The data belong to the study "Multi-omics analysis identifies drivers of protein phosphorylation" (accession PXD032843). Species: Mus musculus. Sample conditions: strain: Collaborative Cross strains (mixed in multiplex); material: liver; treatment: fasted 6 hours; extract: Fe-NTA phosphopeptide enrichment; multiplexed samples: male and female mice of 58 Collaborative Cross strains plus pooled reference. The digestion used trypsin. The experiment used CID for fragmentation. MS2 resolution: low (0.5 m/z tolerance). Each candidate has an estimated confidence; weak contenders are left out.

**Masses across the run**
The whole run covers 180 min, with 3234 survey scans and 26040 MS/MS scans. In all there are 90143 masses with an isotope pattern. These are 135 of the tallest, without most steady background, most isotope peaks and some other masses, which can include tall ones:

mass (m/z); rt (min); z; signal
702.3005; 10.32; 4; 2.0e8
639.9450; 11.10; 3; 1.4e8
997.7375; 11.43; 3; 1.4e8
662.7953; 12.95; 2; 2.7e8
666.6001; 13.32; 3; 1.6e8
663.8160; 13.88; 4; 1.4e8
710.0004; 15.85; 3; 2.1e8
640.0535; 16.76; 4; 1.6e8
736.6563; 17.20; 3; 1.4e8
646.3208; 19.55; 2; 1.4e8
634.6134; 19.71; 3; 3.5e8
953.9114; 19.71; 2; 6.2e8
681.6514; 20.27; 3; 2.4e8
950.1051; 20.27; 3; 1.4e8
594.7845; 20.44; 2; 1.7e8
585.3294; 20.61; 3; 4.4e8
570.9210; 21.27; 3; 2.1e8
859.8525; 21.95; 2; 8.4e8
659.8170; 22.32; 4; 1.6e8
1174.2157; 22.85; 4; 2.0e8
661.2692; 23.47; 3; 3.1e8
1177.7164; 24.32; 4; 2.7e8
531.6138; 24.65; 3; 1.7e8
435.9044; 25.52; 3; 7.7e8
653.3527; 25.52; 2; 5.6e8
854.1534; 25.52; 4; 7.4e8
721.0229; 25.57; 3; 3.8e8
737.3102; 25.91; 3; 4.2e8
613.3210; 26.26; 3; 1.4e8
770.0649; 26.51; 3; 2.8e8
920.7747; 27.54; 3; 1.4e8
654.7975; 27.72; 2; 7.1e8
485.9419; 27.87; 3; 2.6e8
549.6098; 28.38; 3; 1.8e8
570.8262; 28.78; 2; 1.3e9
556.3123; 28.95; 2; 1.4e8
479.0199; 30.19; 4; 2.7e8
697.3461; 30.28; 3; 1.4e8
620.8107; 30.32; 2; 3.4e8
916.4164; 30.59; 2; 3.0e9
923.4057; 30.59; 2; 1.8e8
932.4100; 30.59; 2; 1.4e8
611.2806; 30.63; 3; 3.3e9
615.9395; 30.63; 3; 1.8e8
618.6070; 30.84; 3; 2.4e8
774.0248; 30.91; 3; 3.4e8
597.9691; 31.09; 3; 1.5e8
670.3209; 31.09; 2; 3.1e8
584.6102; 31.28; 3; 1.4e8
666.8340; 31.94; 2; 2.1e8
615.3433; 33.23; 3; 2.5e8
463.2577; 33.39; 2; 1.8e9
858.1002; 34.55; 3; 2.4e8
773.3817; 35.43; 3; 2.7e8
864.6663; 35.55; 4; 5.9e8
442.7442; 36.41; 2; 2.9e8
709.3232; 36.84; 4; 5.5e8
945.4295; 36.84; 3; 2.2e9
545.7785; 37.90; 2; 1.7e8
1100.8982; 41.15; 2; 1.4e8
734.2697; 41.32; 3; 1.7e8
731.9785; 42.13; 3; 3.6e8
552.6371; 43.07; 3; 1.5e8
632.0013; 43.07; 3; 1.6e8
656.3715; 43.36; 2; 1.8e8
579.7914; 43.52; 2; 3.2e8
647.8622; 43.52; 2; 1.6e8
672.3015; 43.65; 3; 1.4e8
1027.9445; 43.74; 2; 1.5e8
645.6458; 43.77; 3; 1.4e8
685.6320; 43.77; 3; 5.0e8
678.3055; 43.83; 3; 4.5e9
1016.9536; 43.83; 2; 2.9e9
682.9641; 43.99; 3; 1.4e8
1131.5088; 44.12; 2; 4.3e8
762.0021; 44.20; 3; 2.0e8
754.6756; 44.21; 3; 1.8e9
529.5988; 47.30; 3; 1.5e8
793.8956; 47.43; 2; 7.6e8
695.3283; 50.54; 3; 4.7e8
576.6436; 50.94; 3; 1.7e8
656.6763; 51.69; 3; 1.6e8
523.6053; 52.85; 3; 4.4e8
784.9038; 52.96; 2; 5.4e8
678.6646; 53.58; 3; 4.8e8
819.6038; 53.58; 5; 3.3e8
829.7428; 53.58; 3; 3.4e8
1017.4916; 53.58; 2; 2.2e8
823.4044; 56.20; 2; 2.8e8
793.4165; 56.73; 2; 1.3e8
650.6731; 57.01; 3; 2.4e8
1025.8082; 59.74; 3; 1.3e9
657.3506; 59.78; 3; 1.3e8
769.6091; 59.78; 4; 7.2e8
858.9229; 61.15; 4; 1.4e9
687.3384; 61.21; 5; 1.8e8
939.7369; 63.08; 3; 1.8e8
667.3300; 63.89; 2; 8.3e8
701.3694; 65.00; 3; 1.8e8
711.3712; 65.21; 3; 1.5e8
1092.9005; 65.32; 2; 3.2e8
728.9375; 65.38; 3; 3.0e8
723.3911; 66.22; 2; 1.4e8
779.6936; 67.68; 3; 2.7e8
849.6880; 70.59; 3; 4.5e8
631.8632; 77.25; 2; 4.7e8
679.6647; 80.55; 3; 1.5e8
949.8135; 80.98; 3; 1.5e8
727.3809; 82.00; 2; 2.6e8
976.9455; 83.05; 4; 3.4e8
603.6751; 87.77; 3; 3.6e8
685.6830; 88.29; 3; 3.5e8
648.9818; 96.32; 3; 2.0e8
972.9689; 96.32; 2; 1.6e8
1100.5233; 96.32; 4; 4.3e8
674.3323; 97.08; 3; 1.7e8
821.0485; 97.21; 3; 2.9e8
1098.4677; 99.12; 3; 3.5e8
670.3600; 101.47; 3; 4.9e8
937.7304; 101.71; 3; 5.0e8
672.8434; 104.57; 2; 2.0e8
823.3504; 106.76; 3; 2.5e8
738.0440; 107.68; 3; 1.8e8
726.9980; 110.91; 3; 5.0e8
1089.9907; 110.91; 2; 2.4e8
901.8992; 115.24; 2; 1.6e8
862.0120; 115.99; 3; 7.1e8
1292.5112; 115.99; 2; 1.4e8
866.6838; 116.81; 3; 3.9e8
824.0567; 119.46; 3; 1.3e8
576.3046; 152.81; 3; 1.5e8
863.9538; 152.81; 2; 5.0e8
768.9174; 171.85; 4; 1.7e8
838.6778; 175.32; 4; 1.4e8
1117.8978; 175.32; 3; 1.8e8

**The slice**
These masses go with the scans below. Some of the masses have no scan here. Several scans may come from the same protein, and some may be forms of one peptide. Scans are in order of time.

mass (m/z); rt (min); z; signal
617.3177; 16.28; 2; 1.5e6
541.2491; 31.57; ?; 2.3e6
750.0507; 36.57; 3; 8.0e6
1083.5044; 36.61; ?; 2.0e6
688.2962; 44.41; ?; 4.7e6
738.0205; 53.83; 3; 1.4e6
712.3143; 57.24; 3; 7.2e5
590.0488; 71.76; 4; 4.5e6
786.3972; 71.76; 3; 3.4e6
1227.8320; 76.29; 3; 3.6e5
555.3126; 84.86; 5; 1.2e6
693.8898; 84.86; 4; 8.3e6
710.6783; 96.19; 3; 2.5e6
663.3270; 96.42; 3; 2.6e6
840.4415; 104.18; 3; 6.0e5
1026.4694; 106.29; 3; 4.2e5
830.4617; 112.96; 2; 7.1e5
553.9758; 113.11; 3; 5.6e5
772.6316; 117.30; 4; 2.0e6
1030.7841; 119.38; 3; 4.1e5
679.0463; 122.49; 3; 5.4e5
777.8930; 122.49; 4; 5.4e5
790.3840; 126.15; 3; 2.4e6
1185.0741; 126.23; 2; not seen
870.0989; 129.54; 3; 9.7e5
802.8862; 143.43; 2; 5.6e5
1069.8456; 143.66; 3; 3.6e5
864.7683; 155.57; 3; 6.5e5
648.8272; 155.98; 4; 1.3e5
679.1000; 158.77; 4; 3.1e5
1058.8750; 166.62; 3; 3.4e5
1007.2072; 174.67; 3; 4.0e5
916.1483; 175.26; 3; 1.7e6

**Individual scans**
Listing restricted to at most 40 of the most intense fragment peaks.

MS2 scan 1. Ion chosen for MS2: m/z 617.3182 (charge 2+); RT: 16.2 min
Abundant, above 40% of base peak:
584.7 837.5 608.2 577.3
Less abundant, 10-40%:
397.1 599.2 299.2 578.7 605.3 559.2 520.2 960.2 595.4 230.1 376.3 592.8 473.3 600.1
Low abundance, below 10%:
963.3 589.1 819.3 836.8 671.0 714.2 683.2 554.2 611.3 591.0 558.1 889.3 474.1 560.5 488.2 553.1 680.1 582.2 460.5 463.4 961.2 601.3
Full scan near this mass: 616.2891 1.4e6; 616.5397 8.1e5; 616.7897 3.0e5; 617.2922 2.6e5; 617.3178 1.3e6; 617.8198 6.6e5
Fragment annotation: y1 +K[TMT6plex] = 376.3, y2 +S = 463.4, y3 +G = 520.2, y4 +Y = 683.2, y6 +PG = 837.5, b1 +[TMT6plex]-S[Phospho] = 397.1, b4 +PGY = 714.2, y6-H2O = 819.3, parent-H2O^2 = 608.2
Match: [TMT6plex]-S[Phospho]PGYGSK[TMT6plex] [near certain]

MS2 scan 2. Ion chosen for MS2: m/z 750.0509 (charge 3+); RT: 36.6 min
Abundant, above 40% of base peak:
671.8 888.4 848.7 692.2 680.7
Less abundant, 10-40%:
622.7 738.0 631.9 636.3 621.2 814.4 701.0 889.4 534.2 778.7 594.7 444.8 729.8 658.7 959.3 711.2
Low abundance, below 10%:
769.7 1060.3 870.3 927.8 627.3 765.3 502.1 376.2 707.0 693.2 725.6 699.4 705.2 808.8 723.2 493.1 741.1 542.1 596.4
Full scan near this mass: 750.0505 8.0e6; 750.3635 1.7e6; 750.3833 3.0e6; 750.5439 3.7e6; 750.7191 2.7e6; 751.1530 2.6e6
Fragment annotation: y1 +K[TMT6plex] = 376.2, y3 +GT = 534.2, y4 +S = 621.2, y5 +A = 692.2, y7 +PV = 888.4, y7^2 = 444.8, y8 +A = 959.3, b6^2 = 502.1, b7 +G = 1060.3, b10^2 +QTA = 680.7, b12^2 +PV = 778.7, b13^2 +A = 814.4, y7-H2O = 870.3, b3-H2O = 542.1, b9-H3PO4^2 = 596.4, b9-H2O^2 = 636.3, b10-H3PO4^2 = 631.9, b10-H2O^2 = 671.8, b12-H2O^2 = 769.7, b13-H3PO4^2 = 765.3, b14-H3PO4^2 = 808.8, b14-H2O^2 = 848.7, b16-H2O^2 = 927.8, b8^2 or y10^2 = 594.7, b12-H3PO4^2 or b11^2 = 729.8, y5 M+1 = 693.2, y7 M+1 = 889.4
Match: [TMT6plex]-RSSFS[Phospho]EGQTAPVASGTK[TMT6plex] [toss-up] or [TMT6plex]-RS[Phospho]SFSEGQTAPVASGTK[TMT6plex] [long shot] or [TMT6plex]-RSS[Phospho]FSEGQTAPVASGTK[TMT6plex] [long shot] or [TMT6plex]-RSSFSEGQT[Phospho]APVASGTK[TMT6plex] [long shot]
Same sequence; the site is what is uncertain.

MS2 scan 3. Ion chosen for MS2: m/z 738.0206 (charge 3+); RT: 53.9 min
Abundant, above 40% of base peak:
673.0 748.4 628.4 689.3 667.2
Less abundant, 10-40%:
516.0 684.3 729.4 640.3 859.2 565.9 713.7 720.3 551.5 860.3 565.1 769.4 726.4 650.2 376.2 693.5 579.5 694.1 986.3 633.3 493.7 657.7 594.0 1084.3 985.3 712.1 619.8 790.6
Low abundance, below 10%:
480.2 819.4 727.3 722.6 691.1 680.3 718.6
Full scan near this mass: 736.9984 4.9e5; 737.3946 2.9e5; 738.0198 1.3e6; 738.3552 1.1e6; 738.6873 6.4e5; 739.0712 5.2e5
Fragment annotation: y1 +K[TMT6plex] = 376.2, y4 +GSL = 633.3, y11^2 = 684.3, b4 = 748.4, b6^2 +PN = 480.2, b8^2 +AV = 565.1, b9^2 +G = 594.0, b12^2 +S[Phospho]PE = 790.6, b4-H3PO4 = 650.2, b10-H3PO4^2 = 628.4, a4 = 720.3, b7^2 or b8-H3PO4^2 = 516.0
Match: [TMT6plex]-DVHS[Phospho]PNAVGS[Phospho]PEGSLK[TMT6plex] [near certain]

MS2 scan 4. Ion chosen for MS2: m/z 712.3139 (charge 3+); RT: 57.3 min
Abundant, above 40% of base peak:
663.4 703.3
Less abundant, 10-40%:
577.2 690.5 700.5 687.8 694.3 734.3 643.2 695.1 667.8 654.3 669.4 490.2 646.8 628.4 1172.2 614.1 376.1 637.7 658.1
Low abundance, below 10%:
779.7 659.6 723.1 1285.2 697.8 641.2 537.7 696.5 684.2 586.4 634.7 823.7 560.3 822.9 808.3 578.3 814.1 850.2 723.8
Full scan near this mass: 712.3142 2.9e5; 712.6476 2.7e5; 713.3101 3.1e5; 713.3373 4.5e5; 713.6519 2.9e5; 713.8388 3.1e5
Fragment annotation: y1 +K[TMT6plex] = 376.1, y2 +N = 490.2, y3 +S = 577.2, y4 +I = 690.5, y5 +C[Carbamidomethyl] = 850.2, b4 = 684.2, b8 = 1172.2, b9 +L = 1285.2, b9^2 = 643.2, b10^2 +C[Carbamidomethyl] = 723.1, b11^2 +I = 779.7, b12^2 +S = 823.7, y3-NH3 = 560.3, b8-H3PO4^2 = 537.7, b12-H2O^2 = 814.1, y3 M+1 = 578.3
Match: [TMT6plex]-GDDS[Phospho]DEEDLC[Carbamidomethyl]ISNK[TMT6plex] [near certain]

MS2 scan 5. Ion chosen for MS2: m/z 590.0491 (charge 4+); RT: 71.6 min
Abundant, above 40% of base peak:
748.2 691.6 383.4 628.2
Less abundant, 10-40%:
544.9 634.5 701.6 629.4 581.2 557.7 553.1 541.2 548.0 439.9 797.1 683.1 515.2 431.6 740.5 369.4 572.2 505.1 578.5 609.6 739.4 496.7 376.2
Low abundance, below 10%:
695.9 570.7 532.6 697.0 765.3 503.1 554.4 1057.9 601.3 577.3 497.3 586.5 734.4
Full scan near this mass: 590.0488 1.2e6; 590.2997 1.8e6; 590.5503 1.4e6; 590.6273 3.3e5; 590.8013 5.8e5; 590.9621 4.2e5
Fragment annotation: y4 = 601.3, y9^2 = 740.5, y10^2 +L = 797.1, y11^3 +H = 577.3, b3 +[TMT6plex]-EVG = 515.2, b4 +I = 628.2, b5 +H = 765.3, b5^2 = 383.4, b6^2 +L = 439.9, b7^2 +N = 496.7, b8^2 +Y = 578.5, b9^3 +K[TMT6plex] = 505.1, b11^3 +ED = 586.5, y4-H3PO4 = 503.1, y7-H3PO4^2 = 553.1, y9-H3PO4^2 = 691.6, y11-H3PO4^3 = 544.9, b9-H2O^2 or y10-H3PO4^2 = 748.2, b4 M+1 = 629.4
Match: [TMT6plex]-EVGIHLNYK[TMT6plex]EDS[Phospho]C[Carbamidomethyl]VR [near certain]

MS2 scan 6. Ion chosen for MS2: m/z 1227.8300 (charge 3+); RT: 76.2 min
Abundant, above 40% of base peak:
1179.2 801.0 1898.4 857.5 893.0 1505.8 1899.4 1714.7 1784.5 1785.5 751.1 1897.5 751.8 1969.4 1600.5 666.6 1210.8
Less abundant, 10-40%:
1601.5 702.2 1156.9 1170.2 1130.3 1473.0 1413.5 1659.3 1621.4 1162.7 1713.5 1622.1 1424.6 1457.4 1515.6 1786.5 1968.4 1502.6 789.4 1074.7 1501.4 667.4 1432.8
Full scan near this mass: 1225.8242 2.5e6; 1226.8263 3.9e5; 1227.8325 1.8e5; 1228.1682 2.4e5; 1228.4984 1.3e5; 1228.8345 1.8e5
Fragment annotation: y12 = 1170.2, y21 = 1897.5, b5 = 789.4, b11 = 1501.4, b12 +V = 1600.5, b14 +LA = 1784.5, b31^2 = 1621.4, b22-H3PO4^2 = 1156.9, b12-H3PO4 or y31-H2O^2 = 1502.6, y19 or b13 = 1713.5, y22 or b16 = 1968.4, b12 M+1 = 1601.5, b14 M+1 = 1785.5
Match: [TMT6plex]-ATEEEDS[Phospho]DEDAVLAPSGVTGAGTGDEGDGQAPGS[Phospho]T [long shot] or [TMT6plex]-ATEEEDS[Phospho]DEDAVLAPSGVTGAGTGDEGDGQAPGST[Phospho] [long shot]
Same sequence; the site is what is uncertain.

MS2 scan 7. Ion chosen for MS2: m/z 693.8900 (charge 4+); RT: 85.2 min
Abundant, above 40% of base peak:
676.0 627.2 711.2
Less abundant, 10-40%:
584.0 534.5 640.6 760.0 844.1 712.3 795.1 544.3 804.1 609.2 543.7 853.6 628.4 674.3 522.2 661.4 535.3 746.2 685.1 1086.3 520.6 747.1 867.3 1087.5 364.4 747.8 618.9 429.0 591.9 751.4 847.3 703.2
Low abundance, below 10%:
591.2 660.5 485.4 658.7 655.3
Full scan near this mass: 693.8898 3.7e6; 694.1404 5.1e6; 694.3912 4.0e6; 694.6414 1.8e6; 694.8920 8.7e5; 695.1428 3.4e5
Fragment annotation: y4 = 522.2, y5 +S = 609.2, y6 +H = 746.2, y7 +T = 847.3, y10 +PAA = 1086.3, y10^2 = 543.7, y15^2 = 747.8, y16^2 +L = 804.1, y17^2 +V = 853.6, b6^2 = 584.0, b7^2 +L = 640.6, b8^2 +A = 676.0, b10^2 +PA = 760.0, b12^2 +PA = 844.1, b3-H3PO4^2 = 364.4, b5-H3PO4^2 = 485.4, b5^2 or b6-H3PO4^2 = 534.5, y5-H2O or b7-H3PO4^2 = 591.2, b12-H3PO4^2 or y16-H2O^2 = 795.1
Match: [TMT6plex]-AK[TMT6plex]S[Phospho]ELVLAPAPAPAATHSPLHR [near certain]

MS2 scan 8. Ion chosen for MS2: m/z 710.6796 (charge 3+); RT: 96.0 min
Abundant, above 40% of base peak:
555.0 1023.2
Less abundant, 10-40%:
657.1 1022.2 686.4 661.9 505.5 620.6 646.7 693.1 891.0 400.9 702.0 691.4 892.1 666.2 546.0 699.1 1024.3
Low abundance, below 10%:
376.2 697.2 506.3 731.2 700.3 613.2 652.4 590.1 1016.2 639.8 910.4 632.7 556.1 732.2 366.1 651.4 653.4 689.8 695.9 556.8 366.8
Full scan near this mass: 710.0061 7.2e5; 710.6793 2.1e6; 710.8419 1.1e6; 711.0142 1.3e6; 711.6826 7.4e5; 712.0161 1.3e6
Fragment annotation: y1 +K[TMT6plex] = 376.2, y4 +PEE = 731.2, y4^2 = 366.1, y7^2 +PLS[Phospho] = 555.0, y8^2 +M = 620.6, b7 = 1022.2, b10-H3PO4^2 = 651.4, b4 or b10-H2O^2 = 691.4
Match: [TMT6plex]-FQEGAEMPLS[Phospho]PEEK[TMT6plex] [near certain]

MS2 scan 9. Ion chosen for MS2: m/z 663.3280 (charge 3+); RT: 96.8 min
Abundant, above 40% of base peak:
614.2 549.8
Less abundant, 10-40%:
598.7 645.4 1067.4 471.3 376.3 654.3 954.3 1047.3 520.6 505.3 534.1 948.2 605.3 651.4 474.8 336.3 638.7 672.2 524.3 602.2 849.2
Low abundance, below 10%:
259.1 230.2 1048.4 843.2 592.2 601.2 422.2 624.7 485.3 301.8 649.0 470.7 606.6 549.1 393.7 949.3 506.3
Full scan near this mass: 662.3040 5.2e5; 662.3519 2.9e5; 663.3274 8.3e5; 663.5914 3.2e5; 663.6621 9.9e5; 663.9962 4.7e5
Fragment annotation: y1 +K[TMT6plex] = 376.3, y2 +E = 505.3, y3 +P = 602.2, y3^2 = 301.8, y6^2 +GDS[Phospho] = 471.3, y7^2 +V = 520.6, b5 = 849.2, b6 +V = 948.2, b6^2 = 474.8, b7 +V = 1047.3, b7^2 = 524.3, y4-H3PO4^2 = 336.3, y5-H3PO4^2 = 393.7, y6-H3PO4 = 843.2, y6-H3PO4^2 = 422.2, b9-H2O^2 = 601.2, y2 M+1 = 506.3, b6 M+1 = 949.3, b7 M+1 = 1048.4
Match: [TMT6plex]-DVEFEVVGDS[Phospho]PEK[TMT6plex] [near certain]

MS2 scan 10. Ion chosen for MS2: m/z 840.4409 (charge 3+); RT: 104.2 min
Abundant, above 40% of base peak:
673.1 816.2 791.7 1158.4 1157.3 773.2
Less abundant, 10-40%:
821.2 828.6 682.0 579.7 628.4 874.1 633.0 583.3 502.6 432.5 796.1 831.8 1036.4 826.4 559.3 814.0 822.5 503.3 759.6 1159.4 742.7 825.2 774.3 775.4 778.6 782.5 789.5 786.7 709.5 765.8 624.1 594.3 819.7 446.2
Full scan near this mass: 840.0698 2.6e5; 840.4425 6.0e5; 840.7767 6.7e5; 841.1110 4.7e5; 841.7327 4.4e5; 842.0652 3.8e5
Fragment annotation: y7 = 773.2, y11 = 1157.3, y11^2 = 579.7, b6^2 = 446.2, b8^2 +LL = 559.3, b11^2 +SSA = 682.0, b13^2 +PA = 765.8, b14^2 +T = 816.2, b15^2 +D = 874.1, b4-H3PO4 = 583.3, b11-H3PO4^2 = 633.0, b11-H2O^2 = 673.1, b15-H3PO4^2 = 825.2, y7 M+1 = 774.3
Match: [TMT6plex]-GRAS[Phospho]PLLLSSAPATDPTDAITR [very likely]

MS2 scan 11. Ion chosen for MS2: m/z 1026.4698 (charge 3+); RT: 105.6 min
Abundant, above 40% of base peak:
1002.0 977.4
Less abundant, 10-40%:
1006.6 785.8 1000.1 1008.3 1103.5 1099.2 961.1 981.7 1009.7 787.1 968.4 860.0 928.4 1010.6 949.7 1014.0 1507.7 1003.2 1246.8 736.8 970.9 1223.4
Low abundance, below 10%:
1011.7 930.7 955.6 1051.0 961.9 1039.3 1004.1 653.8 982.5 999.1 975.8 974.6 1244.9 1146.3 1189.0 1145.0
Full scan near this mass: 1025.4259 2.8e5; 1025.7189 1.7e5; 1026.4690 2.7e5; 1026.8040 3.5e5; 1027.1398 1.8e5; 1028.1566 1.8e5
Fragment annotation: y7 = 1039.3, y12^2 = 785.8, y18^2 = 1146.3, b11 = 1507.7, b16-H3PO4^2 = 970.9, b17-H3PO4^2 = 1051.0
Match: [TMT6plex]-GNIC[Carbamidomethyl]LPYEEDSPS[Phospho]PGLC[Carbamidomethyl]DTSEAK[TMT6plex] [toss-up]

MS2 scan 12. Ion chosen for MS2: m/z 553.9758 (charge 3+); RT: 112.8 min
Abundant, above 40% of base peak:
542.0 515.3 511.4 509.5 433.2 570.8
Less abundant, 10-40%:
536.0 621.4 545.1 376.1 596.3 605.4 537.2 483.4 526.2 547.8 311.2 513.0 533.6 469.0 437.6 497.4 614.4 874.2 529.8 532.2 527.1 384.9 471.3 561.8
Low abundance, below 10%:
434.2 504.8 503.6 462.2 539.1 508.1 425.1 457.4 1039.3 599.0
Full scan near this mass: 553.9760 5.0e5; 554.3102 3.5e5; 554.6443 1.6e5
Fragment annotation: y1 +K[TMT6plex] = 376.1, y2 +G = 433.2, y4 +TS = 621.4, y4^2 = 311.2, y5^2 +F = 384.9, b7 = 1039.3, b8^2 +T = 570.8, b9^2 +S = 614.4, b4-H3PO4 = 596.3, b6-H2O^2 = 437.6, b7-H3PO4^2 = 471.3, b7-H2O^2 = 511.4, b8-H2O^2 = 561.8, b9-H2O^2 = 605.4, y2 M+1 = 434.2
Match: [TMT6plex]-ALLS[Phospho]PTFTSGK[TMT6plex] [very likely]

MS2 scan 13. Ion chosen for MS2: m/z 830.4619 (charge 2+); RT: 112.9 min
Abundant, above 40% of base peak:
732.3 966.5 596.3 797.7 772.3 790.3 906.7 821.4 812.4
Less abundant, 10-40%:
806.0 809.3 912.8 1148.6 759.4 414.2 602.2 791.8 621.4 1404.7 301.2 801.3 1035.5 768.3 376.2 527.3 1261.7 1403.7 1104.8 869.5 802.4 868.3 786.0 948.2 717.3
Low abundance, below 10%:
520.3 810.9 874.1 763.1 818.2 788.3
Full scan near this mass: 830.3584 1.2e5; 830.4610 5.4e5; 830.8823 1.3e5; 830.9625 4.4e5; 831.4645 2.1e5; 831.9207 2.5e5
Fragment annotation: y1 +K[TMT6plex] = 376.2, y3 +SG = 520.3, y4 +T = 621.4, y5 +F = 768.3, y6 +T = 869.5, y7 +P = 966.5, b1 +[TMT6plex]-A = 301.2, b2 +L = 414.2, b3 +L = 527.3, y8-H3PO4 = 1035.5, y9-H3PO4 = 1148.6, y10-H3PO4 = 1261.7, b4-H3PO4 = 596.3, parent-H2O^2 = 821.4
Match: [TMT6plex]-ALLS[Phospho]PTFTSGK[TMT6plex] [near certain]

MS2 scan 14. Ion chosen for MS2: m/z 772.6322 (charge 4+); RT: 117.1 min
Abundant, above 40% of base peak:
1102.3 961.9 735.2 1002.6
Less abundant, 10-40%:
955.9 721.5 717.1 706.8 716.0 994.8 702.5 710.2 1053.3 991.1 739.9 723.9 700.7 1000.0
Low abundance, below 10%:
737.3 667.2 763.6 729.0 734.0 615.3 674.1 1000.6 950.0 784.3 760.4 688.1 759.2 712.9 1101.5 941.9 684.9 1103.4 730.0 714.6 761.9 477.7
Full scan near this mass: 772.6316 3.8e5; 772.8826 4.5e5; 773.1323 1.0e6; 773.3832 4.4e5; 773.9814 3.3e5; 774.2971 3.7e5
Fragment annotation: y7 = 763.6, y12^2 = 684.9, y13^2 +T = 735.2, y18^2 = 994.8, y20^2 +SQ = 1102.3, b5 = 784.3, b11^2 = 716.0, y20-H3PO4^2 = 1053.3
Match: [TMT6plex]-LQSLLTSQENSSTTS[Phospho]PARNSLTQEVS [toss-up] or [TMT6plex]-LQSLLTSQENSSTTSPARNS[Phospho]LTQEVS [long shot] or [TMT6plex]-LQSLLTSQENSSTTSPARNSLT[Phospho]QEVS [long shot]
Same sequence; the site is what is uncertain.

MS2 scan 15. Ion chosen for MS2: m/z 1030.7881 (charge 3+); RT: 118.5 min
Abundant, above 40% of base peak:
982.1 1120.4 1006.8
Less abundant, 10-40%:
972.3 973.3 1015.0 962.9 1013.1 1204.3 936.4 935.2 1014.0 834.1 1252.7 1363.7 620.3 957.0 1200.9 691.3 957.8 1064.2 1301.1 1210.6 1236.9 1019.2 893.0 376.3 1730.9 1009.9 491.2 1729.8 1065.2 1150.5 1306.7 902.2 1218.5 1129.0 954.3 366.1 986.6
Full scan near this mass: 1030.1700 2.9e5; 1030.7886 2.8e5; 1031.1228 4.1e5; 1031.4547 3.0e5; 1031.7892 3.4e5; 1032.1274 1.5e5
Fragment annotation: y1 +K[TMT6plex] = 376.3, y2 +D = 491.2, y3 +E = 620.3, y4 +A = 691.3, y6 +DE = 935.2, y7 +E = 1064.2, y9 +EI = 1306.7, b13^2 = 893.0, b18^2 = 1200.9, y7 M+1 = 1065.2
Match: [TMT6plex]-LSEQS[Phospho]GEEEEDLEEIEDEAEDK[TMT6plex] [toss-up] or [TMT6plex]-LS[Phospho]EQSGEEEEDLEEIEDEAEDK[TMT6plex] [toss-up]
Same sequence; the site is what is uncertain.

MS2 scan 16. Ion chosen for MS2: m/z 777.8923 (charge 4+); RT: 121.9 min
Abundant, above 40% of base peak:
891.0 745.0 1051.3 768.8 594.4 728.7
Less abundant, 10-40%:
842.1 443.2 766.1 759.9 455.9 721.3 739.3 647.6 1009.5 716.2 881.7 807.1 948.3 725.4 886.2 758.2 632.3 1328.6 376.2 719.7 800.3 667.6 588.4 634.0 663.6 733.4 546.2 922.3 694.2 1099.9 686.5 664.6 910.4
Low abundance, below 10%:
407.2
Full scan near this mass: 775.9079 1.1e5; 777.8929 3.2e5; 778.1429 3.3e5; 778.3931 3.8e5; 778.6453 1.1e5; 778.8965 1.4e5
Fragment annotation: y1 +K[TMT6plex] = 376.2, y5 = 716.2, y6^2 +P = 407.2, y7 +P = 910.4, y7^2 = 455.9, y8^2 +T[Phospho] = 546.2, y10^2 +SR = 667.6, y11^2 +D = 725.4, y12^2 +S = 768.8, y14^2 +PF = 891.0, y14^3 = 594.4, y15^2 +N = 948.3, y15^3 = 632.3, b2 +[TMT6plex]-NV = 443.2, b5 +PPG = 694.2, b6 +L = 807.1, b7 +D = 922.3, b10 +EYN = 1328.6, b16^2 = 1009.5, y12-H3PO4^2 = 719.7, y12-H2O^2 = 759.9, y13^2 or y14-H3PO4^2 = 842.1, b8 or b17-H3PO4^2 = 1051.3, b17^2 or b18-H3PO4^2 = 1099.9
Match: [TMT6plex]-NVPPGLDEYNPFSDSRT[Phospho]PPPGSVK[TMT6plex] [likely] or [TMT6plex]-NVPPGLDEYNPFSDS[Phospho]RTPPPGSVK[TMT6plex] [long shot]
Same sequence; the site is what is uncertain.

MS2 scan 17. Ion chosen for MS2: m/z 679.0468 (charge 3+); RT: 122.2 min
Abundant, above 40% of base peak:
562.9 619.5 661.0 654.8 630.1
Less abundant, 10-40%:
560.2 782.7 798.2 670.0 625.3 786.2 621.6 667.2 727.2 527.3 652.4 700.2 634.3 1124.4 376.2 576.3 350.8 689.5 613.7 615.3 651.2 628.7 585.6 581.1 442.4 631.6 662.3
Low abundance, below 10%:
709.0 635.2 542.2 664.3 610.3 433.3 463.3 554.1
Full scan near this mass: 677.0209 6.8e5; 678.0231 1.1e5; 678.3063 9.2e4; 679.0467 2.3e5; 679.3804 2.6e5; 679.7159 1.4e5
Fragment annotation: y1 +K[TMT6plex] = 376.2, y2 +S = 463.3, y3 +P = 560.2, y4 +S[Phospho] = 727.2, y5 +A = 798.2, y10^2 = 625.3, b6 = 786.2, b9^2 +PLG = 527.3, b10 +A = 1124.4, b10^2 = 562.9, b11^2 +I = 619.5, b12^2 +A = 654.8, y3-H2O = 542.2, y5-H3PO4 = 700.2, y5-H3PO4^2 = 350.8, y14-H3PO4^2 = 782.7, b11-H2O^2 = 610.3, b13-H3PO4^2 = 689.5, b4 or y10-H3PO4^2 = 576.3
Match: [TMT6plex]-SGTTPLPLGAIAS[Phospho]PSK[TMT6plex] [near certain]

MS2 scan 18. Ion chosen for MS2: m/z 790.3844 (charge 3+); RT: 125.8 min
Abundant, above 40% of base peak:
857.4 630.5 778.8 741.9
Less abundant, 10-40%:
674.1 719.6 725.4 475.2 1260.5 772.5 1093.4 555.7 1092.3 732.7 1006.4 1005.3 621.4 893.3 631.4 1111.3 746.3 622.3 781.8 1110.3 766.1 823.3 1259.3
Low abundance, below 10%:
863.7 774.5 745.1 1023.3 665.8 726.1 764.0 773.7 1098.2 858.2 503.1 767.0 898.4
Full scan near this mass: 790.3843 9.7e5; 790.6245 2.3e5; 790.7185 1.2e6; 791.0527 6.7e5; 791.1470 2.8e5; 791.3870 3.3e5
Fragment annotation: y3 +NWR = 475.2, y6 +NGV = 745.1, y11^2 = 630.5, y12^2 +S = 674.1, b5 = 823.3, b15^2 = 898.4, b17^2 +VN = 1005.3, b18^2 +W = 1098.2, y11-H2O^2 = 621.4, b5-H3PO4 = 725.4, b13-H3PO4^2 = 764.0, b9-H3PO4^2 or b8^2 = 555.7
Match: [TMT6plex]-ALS[Phospho]IESLSPTDNSNGVNWR [very likely]

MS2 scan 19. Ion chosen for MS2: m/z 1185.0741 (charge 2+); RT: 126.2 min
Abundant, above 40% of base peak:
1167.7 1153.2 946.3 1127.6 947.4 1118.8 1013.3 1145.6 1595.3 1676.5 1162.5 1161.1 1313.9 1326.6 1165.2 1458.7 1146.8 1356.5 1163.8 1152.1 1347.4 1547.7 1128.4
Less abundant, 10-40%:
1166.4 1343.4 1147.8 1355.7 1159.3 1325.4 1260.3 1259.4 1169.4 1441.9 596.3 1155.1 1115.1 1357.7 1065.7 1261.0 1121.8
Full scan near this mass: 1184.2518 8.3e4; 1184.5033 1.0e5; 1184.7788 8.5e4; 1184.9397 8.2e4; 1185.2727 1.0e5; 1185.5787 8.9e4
Fragment annotation: y8 = 946.3, y10 +TD = 1162.5, y11 +P = 1259.4, b4-H3PO4 = 596.3
Match: [TMT6plex]-ALS[Phospho]IESLSPTDNSNGVNWR [long shot] or [TMT6plex]-ALSIESLS[Phospho]PTDNSNGVNWR [long shot] or [TMT6plex]-ALSIES[Phospho]LSPTDNSNGVNWR [long shot]
Same sequence; the site is what is uncertain.

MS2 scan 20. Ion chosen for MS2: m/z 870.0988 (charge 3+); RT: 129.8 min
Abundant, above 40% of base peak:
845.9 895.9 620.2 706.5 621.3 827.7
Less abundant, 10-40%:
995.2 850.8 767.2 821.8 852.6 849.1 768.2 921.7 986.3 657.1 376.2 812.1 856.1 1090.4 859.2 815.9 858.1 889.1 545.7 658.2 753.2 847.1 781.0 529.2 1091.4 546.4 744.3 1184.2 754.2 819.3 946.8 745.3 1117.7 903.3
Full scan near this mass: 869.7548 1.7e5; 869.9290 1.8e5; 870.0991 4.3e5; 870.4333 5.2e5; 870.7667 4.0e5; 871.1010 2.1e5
Fragment annotation: y1 +K[TMT6plex] = 376.2, y3 +PF = 620.2, y4 +M[Oxidation] = 767.2, y7 +PII = 1090.4, y7^2 = 545.7, y10^2 +SC[Carbamidomethyl]S[Phospho] = 753.2, b16^2 = 921.7, b17^2 +M[Oxidation] = 995.2, b15-H3PO4^2 = 815.9, y7 M+1 = 1091.4
Match: [TMT6plex]-STAALSGDTASC[Carbamidomethyl]S[Phospho]PIIM[Oxidation]PFK[TMT6plex] [toss-up] or [TMT6plex]-STAALS[Phospho]GDTASC[Carbamidomethyl]SPIIM[Oxidation]PFK[TMT6plex] [long shot] or [TMT6plex]-ST[Phospho]AALSGDTASC[Carbamidomethyl]SPIIM[Oxidation]PFK[TMT6plex] [long shot] or [TMT6plex]-STAALSGDTAS[Phospho]C[Carbamidomethyl]SPIIM[Oxidation]PFK[TMT6plex] [long shot]
Same sequence; the site is what is uncertain.

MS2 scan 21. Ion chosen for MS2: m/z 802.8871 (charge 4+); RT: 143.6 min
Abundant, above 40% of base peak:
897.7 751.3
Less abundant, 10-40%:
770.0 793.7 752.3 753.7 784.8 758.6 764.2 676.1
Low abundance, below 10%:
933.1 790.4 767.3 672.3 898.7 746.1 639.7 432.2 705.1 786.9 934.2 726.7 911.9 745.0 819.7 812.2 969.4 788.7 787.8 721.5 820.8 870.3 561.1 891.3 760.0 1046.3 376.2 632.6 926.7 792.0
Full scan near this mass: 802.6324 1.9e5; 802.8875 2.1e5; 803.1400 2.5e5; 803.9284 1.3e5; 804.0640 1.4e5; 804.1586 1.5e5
Fragment annotation: y4 = 432.2, y5 +E = 561.1, y6 +D = 676.1, y8 +QE = 933.1, y9 +L = 1046.3, y13^2 = 784.8, y14^2 +A = 819.7, y16^2 +PS = 911.9, b5 = 751.3, b15^2 = 870.3, b5 M+1 = 752.3, y8 M+1 = 934.2
Match: [TMT6plex]-APPQQPS[Phospho]PATTPSAVQFFLQEDEGAER picked at isotope +1 [toss-up] or [TMT6plex]-APPQQPSPATT[Phospho]PSAVQFFLQEDEGAER picked at isotope +1 [long shot] or [TMT6plex]-APPQQPSPAT[Phospho]TPSAVQFFLQEDEGAER picked at isotope +1 [long shot]
Same sequence; the site is what is uncertain.

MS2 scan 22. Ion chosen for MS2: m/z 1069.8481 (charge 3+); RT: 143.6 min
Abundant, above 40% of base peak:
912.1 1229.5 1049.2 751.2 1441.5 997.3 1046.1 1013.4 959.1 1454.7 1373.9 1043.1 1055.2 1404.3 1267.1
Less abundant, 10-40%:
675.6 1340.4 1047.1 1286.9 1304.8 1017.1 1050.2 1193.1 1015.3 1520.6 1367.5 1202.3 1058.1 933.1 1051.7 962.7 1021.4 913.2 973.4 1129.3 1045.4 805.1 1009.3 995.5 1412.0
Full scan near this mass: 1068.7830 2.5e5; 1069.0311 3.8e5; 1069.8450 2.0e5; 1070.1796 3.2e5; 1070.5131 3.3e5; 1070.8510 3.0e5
Fragment annotation: y7 = 805.1, y8 +Q = 933.1, y9 +L = 1046.1, y11 +FF = 1340.4, y16^2 = 912.1, y17^2 +T = 962.7, b5 = 751.2, b7 +PS[Phospho] = 1015.3, b20^2 = 1202.3, b7-H2O = 997.3, y9 M+1 = 1047.1
Match: [TMT6plex]-APPQQPS[Phospho]PATTPSAVQFFLQEDEGAER [likely] or [TMT6plex]-APPQQPSPATT[Phospho]PSAVQFFLQEDEGAER [long shot]
Same sequence; the site is what is uncertain.

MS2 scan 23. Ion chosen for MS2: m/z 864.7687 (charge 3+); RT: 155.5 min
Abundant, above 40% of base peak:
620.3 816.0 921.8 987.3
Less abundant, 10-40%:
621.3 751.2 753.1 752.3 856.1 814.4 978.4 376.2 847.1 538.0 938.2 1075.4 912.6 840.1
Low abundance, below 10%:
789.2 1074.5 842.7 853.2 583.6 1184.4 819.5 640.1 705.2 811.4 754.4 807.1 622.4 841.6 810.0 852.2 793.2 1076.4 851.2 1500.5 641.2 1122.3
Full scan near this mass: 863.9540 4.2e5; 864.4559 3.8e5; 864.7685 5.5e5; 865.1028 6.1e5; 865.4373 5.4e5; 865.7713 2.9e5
Fragment annotation: y1 +K[TMT6plex] = 376.2, y3 +PF = 620.3, y4 +M = 751.2, y7 +PII = 1074.5, y7^2 = 538.0, y10^2 +SC[Carbamidomethyl]S = 705.2, b4 = 640.1, b5 +L = 753.1, b10 = 1184.4, b16^2 = 921.8, b17^2 +M = 987.3, b10-H2O^2 = 583.6, b13-H2O = 1500.5, b15-H3PO4^2 = 816.0, b17-H3PO4^2 = 938.2, b6 or y13-NH3^2 = 840.1, b17-H2O^2 or b17-NH3^2 = 978.4, y3 M+1 = 621.3, y4 M+1 = 752.3
Match: [TMT6plex]-ST[Phospho]AALSGDTASC[Carbamidomethyl]SPIIMPFK[TMT6plex] [toss-up] or [TMT6plex]-S[Phospho]TAALSGDTASC[Carbamidomethyl]SPIIMPFK[TMT6plex] [long shot] or [TMT6plex]-STAALSGDTASC[Carbamidomethyl]S[Phospho]PIIMPFK[TMT6plex] [long shot] or [TMT6plex]-STAALS[Phospho]GDTASC[Carbamidomethyl]SPIIMPFK[TMT6plex] [long shot]
Same sequence; the site is what is uncertain.

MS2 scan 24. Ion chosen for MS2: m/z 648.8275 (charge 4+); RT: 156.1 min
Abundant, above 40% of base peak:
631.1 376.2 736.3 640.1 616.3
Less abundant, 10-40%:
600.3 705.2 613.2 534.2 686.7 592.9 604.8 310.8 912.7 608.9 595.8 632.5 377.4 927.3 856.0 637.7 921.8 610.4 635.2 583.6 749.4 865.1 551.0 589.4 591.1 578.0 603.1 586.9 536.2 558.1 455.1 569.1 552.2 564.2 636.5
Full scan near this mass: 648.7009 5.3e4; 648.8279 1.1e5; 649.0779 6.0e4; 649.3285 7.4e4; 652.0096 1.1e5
Fragment annotation: y1 +K[TMT6plex] = 376.2, y3^2 +PF = 310.8, y10^2 = 705.2, b3 +[TMT6plex]-S[Phospho]TA = 569.1, b4 +A = 640.1, b10^2 = 592.9, b11^2 +S = 636.5, b15^2 = 865.1, b16^2 +I = 921.8, b15-H2O^2 = 856.0, y1 M+1 = 377.4
Match: [TMT6plex]-S[Phospho]TAALSGDTASC[Carbamidomethyl]SPIIMPFK[TMT6plex] [long shot] or [TMT6plex]-ST[Phospho]AALSGDTASC[Carbamidomethyl]SPIIMPFK[TMT6plex] [long shot] or [TMT6plex]-STAALSGDTASC[Carbamidomethyl]S[Phospho]PIIMPFK[TMT6plex] [long shot] or [TMT6plex]-STAALS[Phospho]GDTASC[Carbamidomethyl]SPIIMPFK[TMT6plex] [long shot]
Same sequence; the site is what is uncertain.

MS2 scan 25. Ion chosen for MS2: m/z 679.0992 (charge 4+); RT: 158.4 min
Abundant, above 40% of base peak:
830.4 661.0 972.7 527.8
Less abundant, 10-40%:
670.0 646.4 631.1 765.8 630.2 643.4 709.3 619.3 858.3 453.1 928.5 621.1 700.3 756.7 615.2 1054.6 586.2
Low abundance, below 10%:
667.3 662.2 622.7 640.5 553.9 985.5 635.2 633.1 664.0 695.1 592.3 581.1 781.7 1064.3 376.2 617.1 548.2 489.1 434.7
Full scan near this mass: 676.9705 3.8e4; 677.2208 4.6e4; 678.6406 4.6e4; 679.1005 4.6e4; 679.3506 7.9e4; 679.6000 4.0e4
Fragment annotation: y5 = 631.1, y7 +NI = 858.3, y9 +PV = 1054.6, y9^2 = 527.8, y10^2 +E = 592.3, y16^3 = 621.1, b11^2 = 709.3, b12^2 +I = 765.8, b13^2 +E = 830.4, b15^2 +PV = 928.5, b16^2 +N = 985.5, b11-H2O^2 = 700.3, b13-H3PO4^2 = 781.7, a2 = 376.2, y13^2 or b12-H2O^2 = 756.7
Match: [TMT6plex]-SSS[Phospho]APNVHINTIEPVNIDDLIR [long shot] or [TMT6plex]-SS[Phospho]SAPNVHINTIEPVNIDDLIR [long shot] or [TMT6plex]-S[Phospho]SSAPNVHINTIEPVNIDDLIR [long shot] or [TMT6plex]-SSSAPNVHINT[Phospho]IEPVNIDDLIR [long shot]
Same sequence; the site is what is uncertain.

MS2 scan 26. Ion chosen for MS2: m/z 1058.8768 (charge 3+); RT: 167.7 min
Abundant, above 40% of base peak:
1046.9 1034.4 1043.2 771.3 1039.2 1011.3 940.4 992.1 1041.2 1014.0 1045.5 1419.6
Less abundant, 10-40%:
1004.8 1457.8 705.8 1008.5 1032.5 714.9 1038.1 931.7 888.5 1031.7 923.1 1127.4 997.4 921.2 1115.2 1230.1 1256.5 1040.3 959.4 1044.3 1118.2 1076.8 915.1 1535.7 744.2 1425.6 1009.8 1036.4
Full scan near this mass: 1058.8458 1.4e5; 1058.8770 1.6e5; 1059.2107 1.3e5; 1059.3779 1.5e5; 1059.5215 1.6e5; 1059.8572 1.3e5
Fragment annotation: y6 = 959.4, y18^2 = 1127.4, b11^2 = 714.9, b12^2 +L = 771.3, b14^2 +YA = 888.5, y12-H3PO4 = 1535.7, b15-H3PO4^2 = 923.1, b21-H3PO4^2 = 1230.1
Match: [TMT6plex]-VSIYDNVPSSHLYAS[Phospho]TGDLLDLEK[TMT6plex] [likely] or [TMT6plex]-VSIYDNVPSSHLYAST[Phospho]GDLLDLEK[TMT6plex] [long shot]
Same sequence; the site is what is uncertain.

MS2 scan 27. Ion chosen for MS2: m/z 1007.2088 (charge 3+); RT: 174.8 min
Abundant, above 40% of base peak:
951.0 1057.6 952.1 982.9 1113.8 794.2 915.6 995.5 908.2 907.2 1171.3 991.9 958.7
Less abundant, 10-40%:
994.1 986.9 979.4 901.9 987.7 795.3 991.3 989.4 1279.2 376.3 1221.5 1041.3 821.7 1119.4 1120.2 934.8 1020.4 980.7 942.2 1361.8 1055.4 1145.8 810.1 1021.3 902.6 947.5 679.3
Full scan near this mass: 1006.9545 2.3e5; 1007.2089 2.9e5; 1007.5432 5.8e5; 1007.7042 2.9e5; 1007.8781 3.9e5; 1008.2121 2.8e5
Fragment annotation: y1 +K[TMT6plex] = 376.3, y4 +TDS = 679.3, y5 +D = 794.2, y6 +L = 907.2, y7 +I = 1020.4, y8 +V = 1119.4, b15^2 = 915.6, b16^2 +A = 951.0, b18^2 +VI = 1057.6, b19^2 +L = 1113.8, b20^2 +D = 1171.3, b21^2 +T = 1221.5, b22^2 +D = 1279.2, b14-H3PO4^2 = 810.1, b16-H3PO4^2 = 901.9, y5 M+1 = 795.3
Match: [TMT6plex]-VDLS[Phospho]SHTLPVDSVGLAVILDTDSK[TMT6plex] [long shot] or [TMT6plex]-VDLSS[Phospho]HTLPVDSVGLAVILDTDSK[TMT6plex] [long shot] or [TMT6plex]-VDLSSHTLPVDS[Phospho]VGLAVILDTDSK[TMT6plex] [long shot] or [TMT6plex]-VDLSSHT[Phospho]LPVDSVGLAVILDTDSK[TMT6plex] [long shot]
Same sequence; the site is what is uncertain.

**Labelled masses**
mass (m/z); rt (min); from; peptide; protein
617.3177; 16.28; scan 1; [TMT6plex]-S[Phospho]PGYGSK[TMT6plex]; Znf768
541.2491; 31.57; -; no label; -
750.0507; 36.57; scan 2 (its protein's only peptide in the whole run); [TMT6plex]-RSSFS[Phospho]EGQTAPVASGTK[TMT6plex] (site uncertain); Rubcn (rests on one peptide)
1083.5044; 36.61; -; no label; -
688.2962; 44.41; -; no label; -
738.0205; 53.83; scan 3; [TMT6plex]-DVHS[Phospho]PNAVGS[Phospho]PEGSLK[TMT6plex]; Znf768
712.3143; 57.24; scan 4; [TMT6plex]-GDDS[Phospho]DEEDLC[Carbamidomethyl]ISNK[TMT6plex]; Stard13
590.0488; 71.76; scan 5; [TMT6plex]-EVGIHLNYK[TMT6plex]EDS[Phospho]C[Carbamidomethyl]VR; Cr1l
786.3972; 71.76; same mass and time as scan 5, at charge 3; [TMT6plex]-EVGIHLNYK[TMT6plex]EDS[Phospho]C[Carbamidomethyl]VR; Cr1l
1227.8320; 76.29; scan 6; [TMT6plex]-ATEEEDS[Phospho]DEDAVLAPSGVTGAGTGDEGDGQAPGS[Phospho]T (only a guess); Ranbp3, if the peptide is right
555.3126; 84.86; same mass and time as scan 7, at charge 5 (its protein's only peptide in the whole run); [TMT6plex]-AK[TMT6plex]S[Phospho]ELVLAPAPAPAATHSPLHR; Sphk2 (rests on one peptide)
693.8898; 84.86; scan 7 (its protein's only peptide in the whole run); [TMT6plex]-AK[TMT6plex]S[Phospho]ELVLAPAPAPAATHSPLHR; Sphk2 (rests on one peptide)
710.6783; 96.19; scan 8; [TMT6plex]-FQEGAEMPLS[Phospho]PEEK[TMT6plex]; Znf768
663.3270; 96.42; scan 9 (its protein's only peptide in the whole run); [TMT6plex]-DVEFEVVGDS[Phospho]PEK[TMT6plex]; Uba2 (rests on one peptide)
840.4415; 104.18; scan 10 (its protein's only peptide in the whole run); [TMT6plex]-GRAS[Phospho]PLLLSSAPATDPTDAITR; Lrch3 (rests on one peptide)
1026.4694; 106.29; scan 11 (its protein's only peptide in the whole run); [TMT6plex]-GNIC[Carbamidomethyl]LPYEEDSPS[Phospho]PGLC[Carbamidomethyl]DTSEAK[TMT6plex] (uncertain); Per2, if the peptide is right (rests on one peptide)
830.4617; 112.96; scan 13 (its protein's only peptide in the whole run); [TMT6plex]-ALLS[Phospho]PTFTSGK[TMT6plex]; Cyp3a11 (or a close relative) (rests on one peptide)
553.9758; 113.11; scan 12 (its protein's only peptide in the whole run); [TMT6plex]-ALLS[Phospho]PTFTSGK[TMT6plex]; Cyp3a11 (or a close relative) (rests on one peptide)
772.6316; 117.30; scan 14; [TMT6plex]-LQSLLTSQENSSTTS[Phospho]PARNSLTQEVS (uncertain); Cr1l, if the peptide is right
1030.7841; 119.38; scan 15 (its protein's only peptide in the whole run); [TMT6plex]-LSEQS[Phospho]GEEEEDLEEIEDEAEDK[TMT6plex] (site uncertain); Themis2 (rests on one peptide)
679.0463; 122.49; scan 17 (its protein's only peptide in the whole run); [TMT6plex]-SGTTPLPLGAIAS[Phospho]PSK[TMT6plex]; Znf385b (rests on one peptide)
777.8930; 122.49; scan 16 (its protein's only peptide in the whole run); [TMT6plex]-NVPPGLDEYNPFSDSRT[Phospho]PPPGSVK[TMT6plex] (site uncertain); Scamp1 (rests on one peptide)
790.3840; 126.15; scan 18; [TMT6plex]-ALS[Phospho]IESLSPTDNSNGVNWR; Stard13
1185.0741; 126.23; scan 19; [TMT6plex]-ALS[Phospho]IESLSPTDNSNGVNWR (only a guess); Stard13, if the peptide is right
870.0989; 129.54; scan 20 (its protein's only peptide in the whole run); [TMT6plex]-STAALSGDTASC[Carbamidomethyl]S[Phospho]PIIM[Oxidation]PFK[TMT6plex] (uncertain); Map7, if the peptide is right (rests on one peptide)
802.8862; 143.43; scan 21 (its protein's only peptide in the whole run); [TMT6plex]-APPQQPS[Phospho]PATTPSAVQFFLQEDEGAER picked at isotope +1 (site uncertain); Slc4a2 (rests on one peptide)
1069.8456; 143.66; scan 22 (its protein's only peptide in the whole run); [TMT6plex]-APPQQPS[Phospho]PATTPSAVQFFLQEDEGAER (site uncertain); Slc4a2 (rests on one peptide)
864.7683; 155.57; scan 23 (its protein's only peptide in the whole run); [TMT6plex]-ST[Phospho]AALSGDTASC[Carbamidomethyl]SPIIMPFK[TMT6plex] (site uncertain); Map7 (rests on one peptide)
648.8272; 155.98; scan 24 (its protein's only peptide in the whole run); [TMT6plex]-S[Phospho]TAALSGDTASC[Carbamidomethyl]SPIIMPFK[TMT6plex] (only a guess); Map7, if the peptide is right (rests on one peptide)
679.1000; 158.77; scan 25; [TMT6plex]-SSS[Phospho]APNVHINTIEPVNIDDLIR (site uncertain); Braf
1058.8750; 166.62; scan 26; [TMT6plex]-VSIYDNVPSSHLYAS[Phospho]TGDLLDLEK[TMT6plex] (site uncertain); Stard13
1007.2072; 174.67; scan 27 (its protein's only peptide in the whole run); [TMT6plex]-VDLS[Phospho]SHTLPVDSVGLAVILDTDSK[TMT6plex] (site uncertain); Prkn (rests on one peptide)
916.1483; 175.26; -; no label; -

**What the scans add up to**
- Scans 1, 3 and 8: 3 peptides of Zinc finger protein 768 (Znf768, Q8R0T2). These scans cover residues 14-29, 149-155 and 201-214 of its 568 residues.
- Scans 4, 18 and 26: 3 peptides of StAR-related lipid transfer protein 13 (Stard13, Q923Q2). These scans cover residues 130-143, 409-427 and 456-479 of its 1113 residues. Scan 19 may belong here too.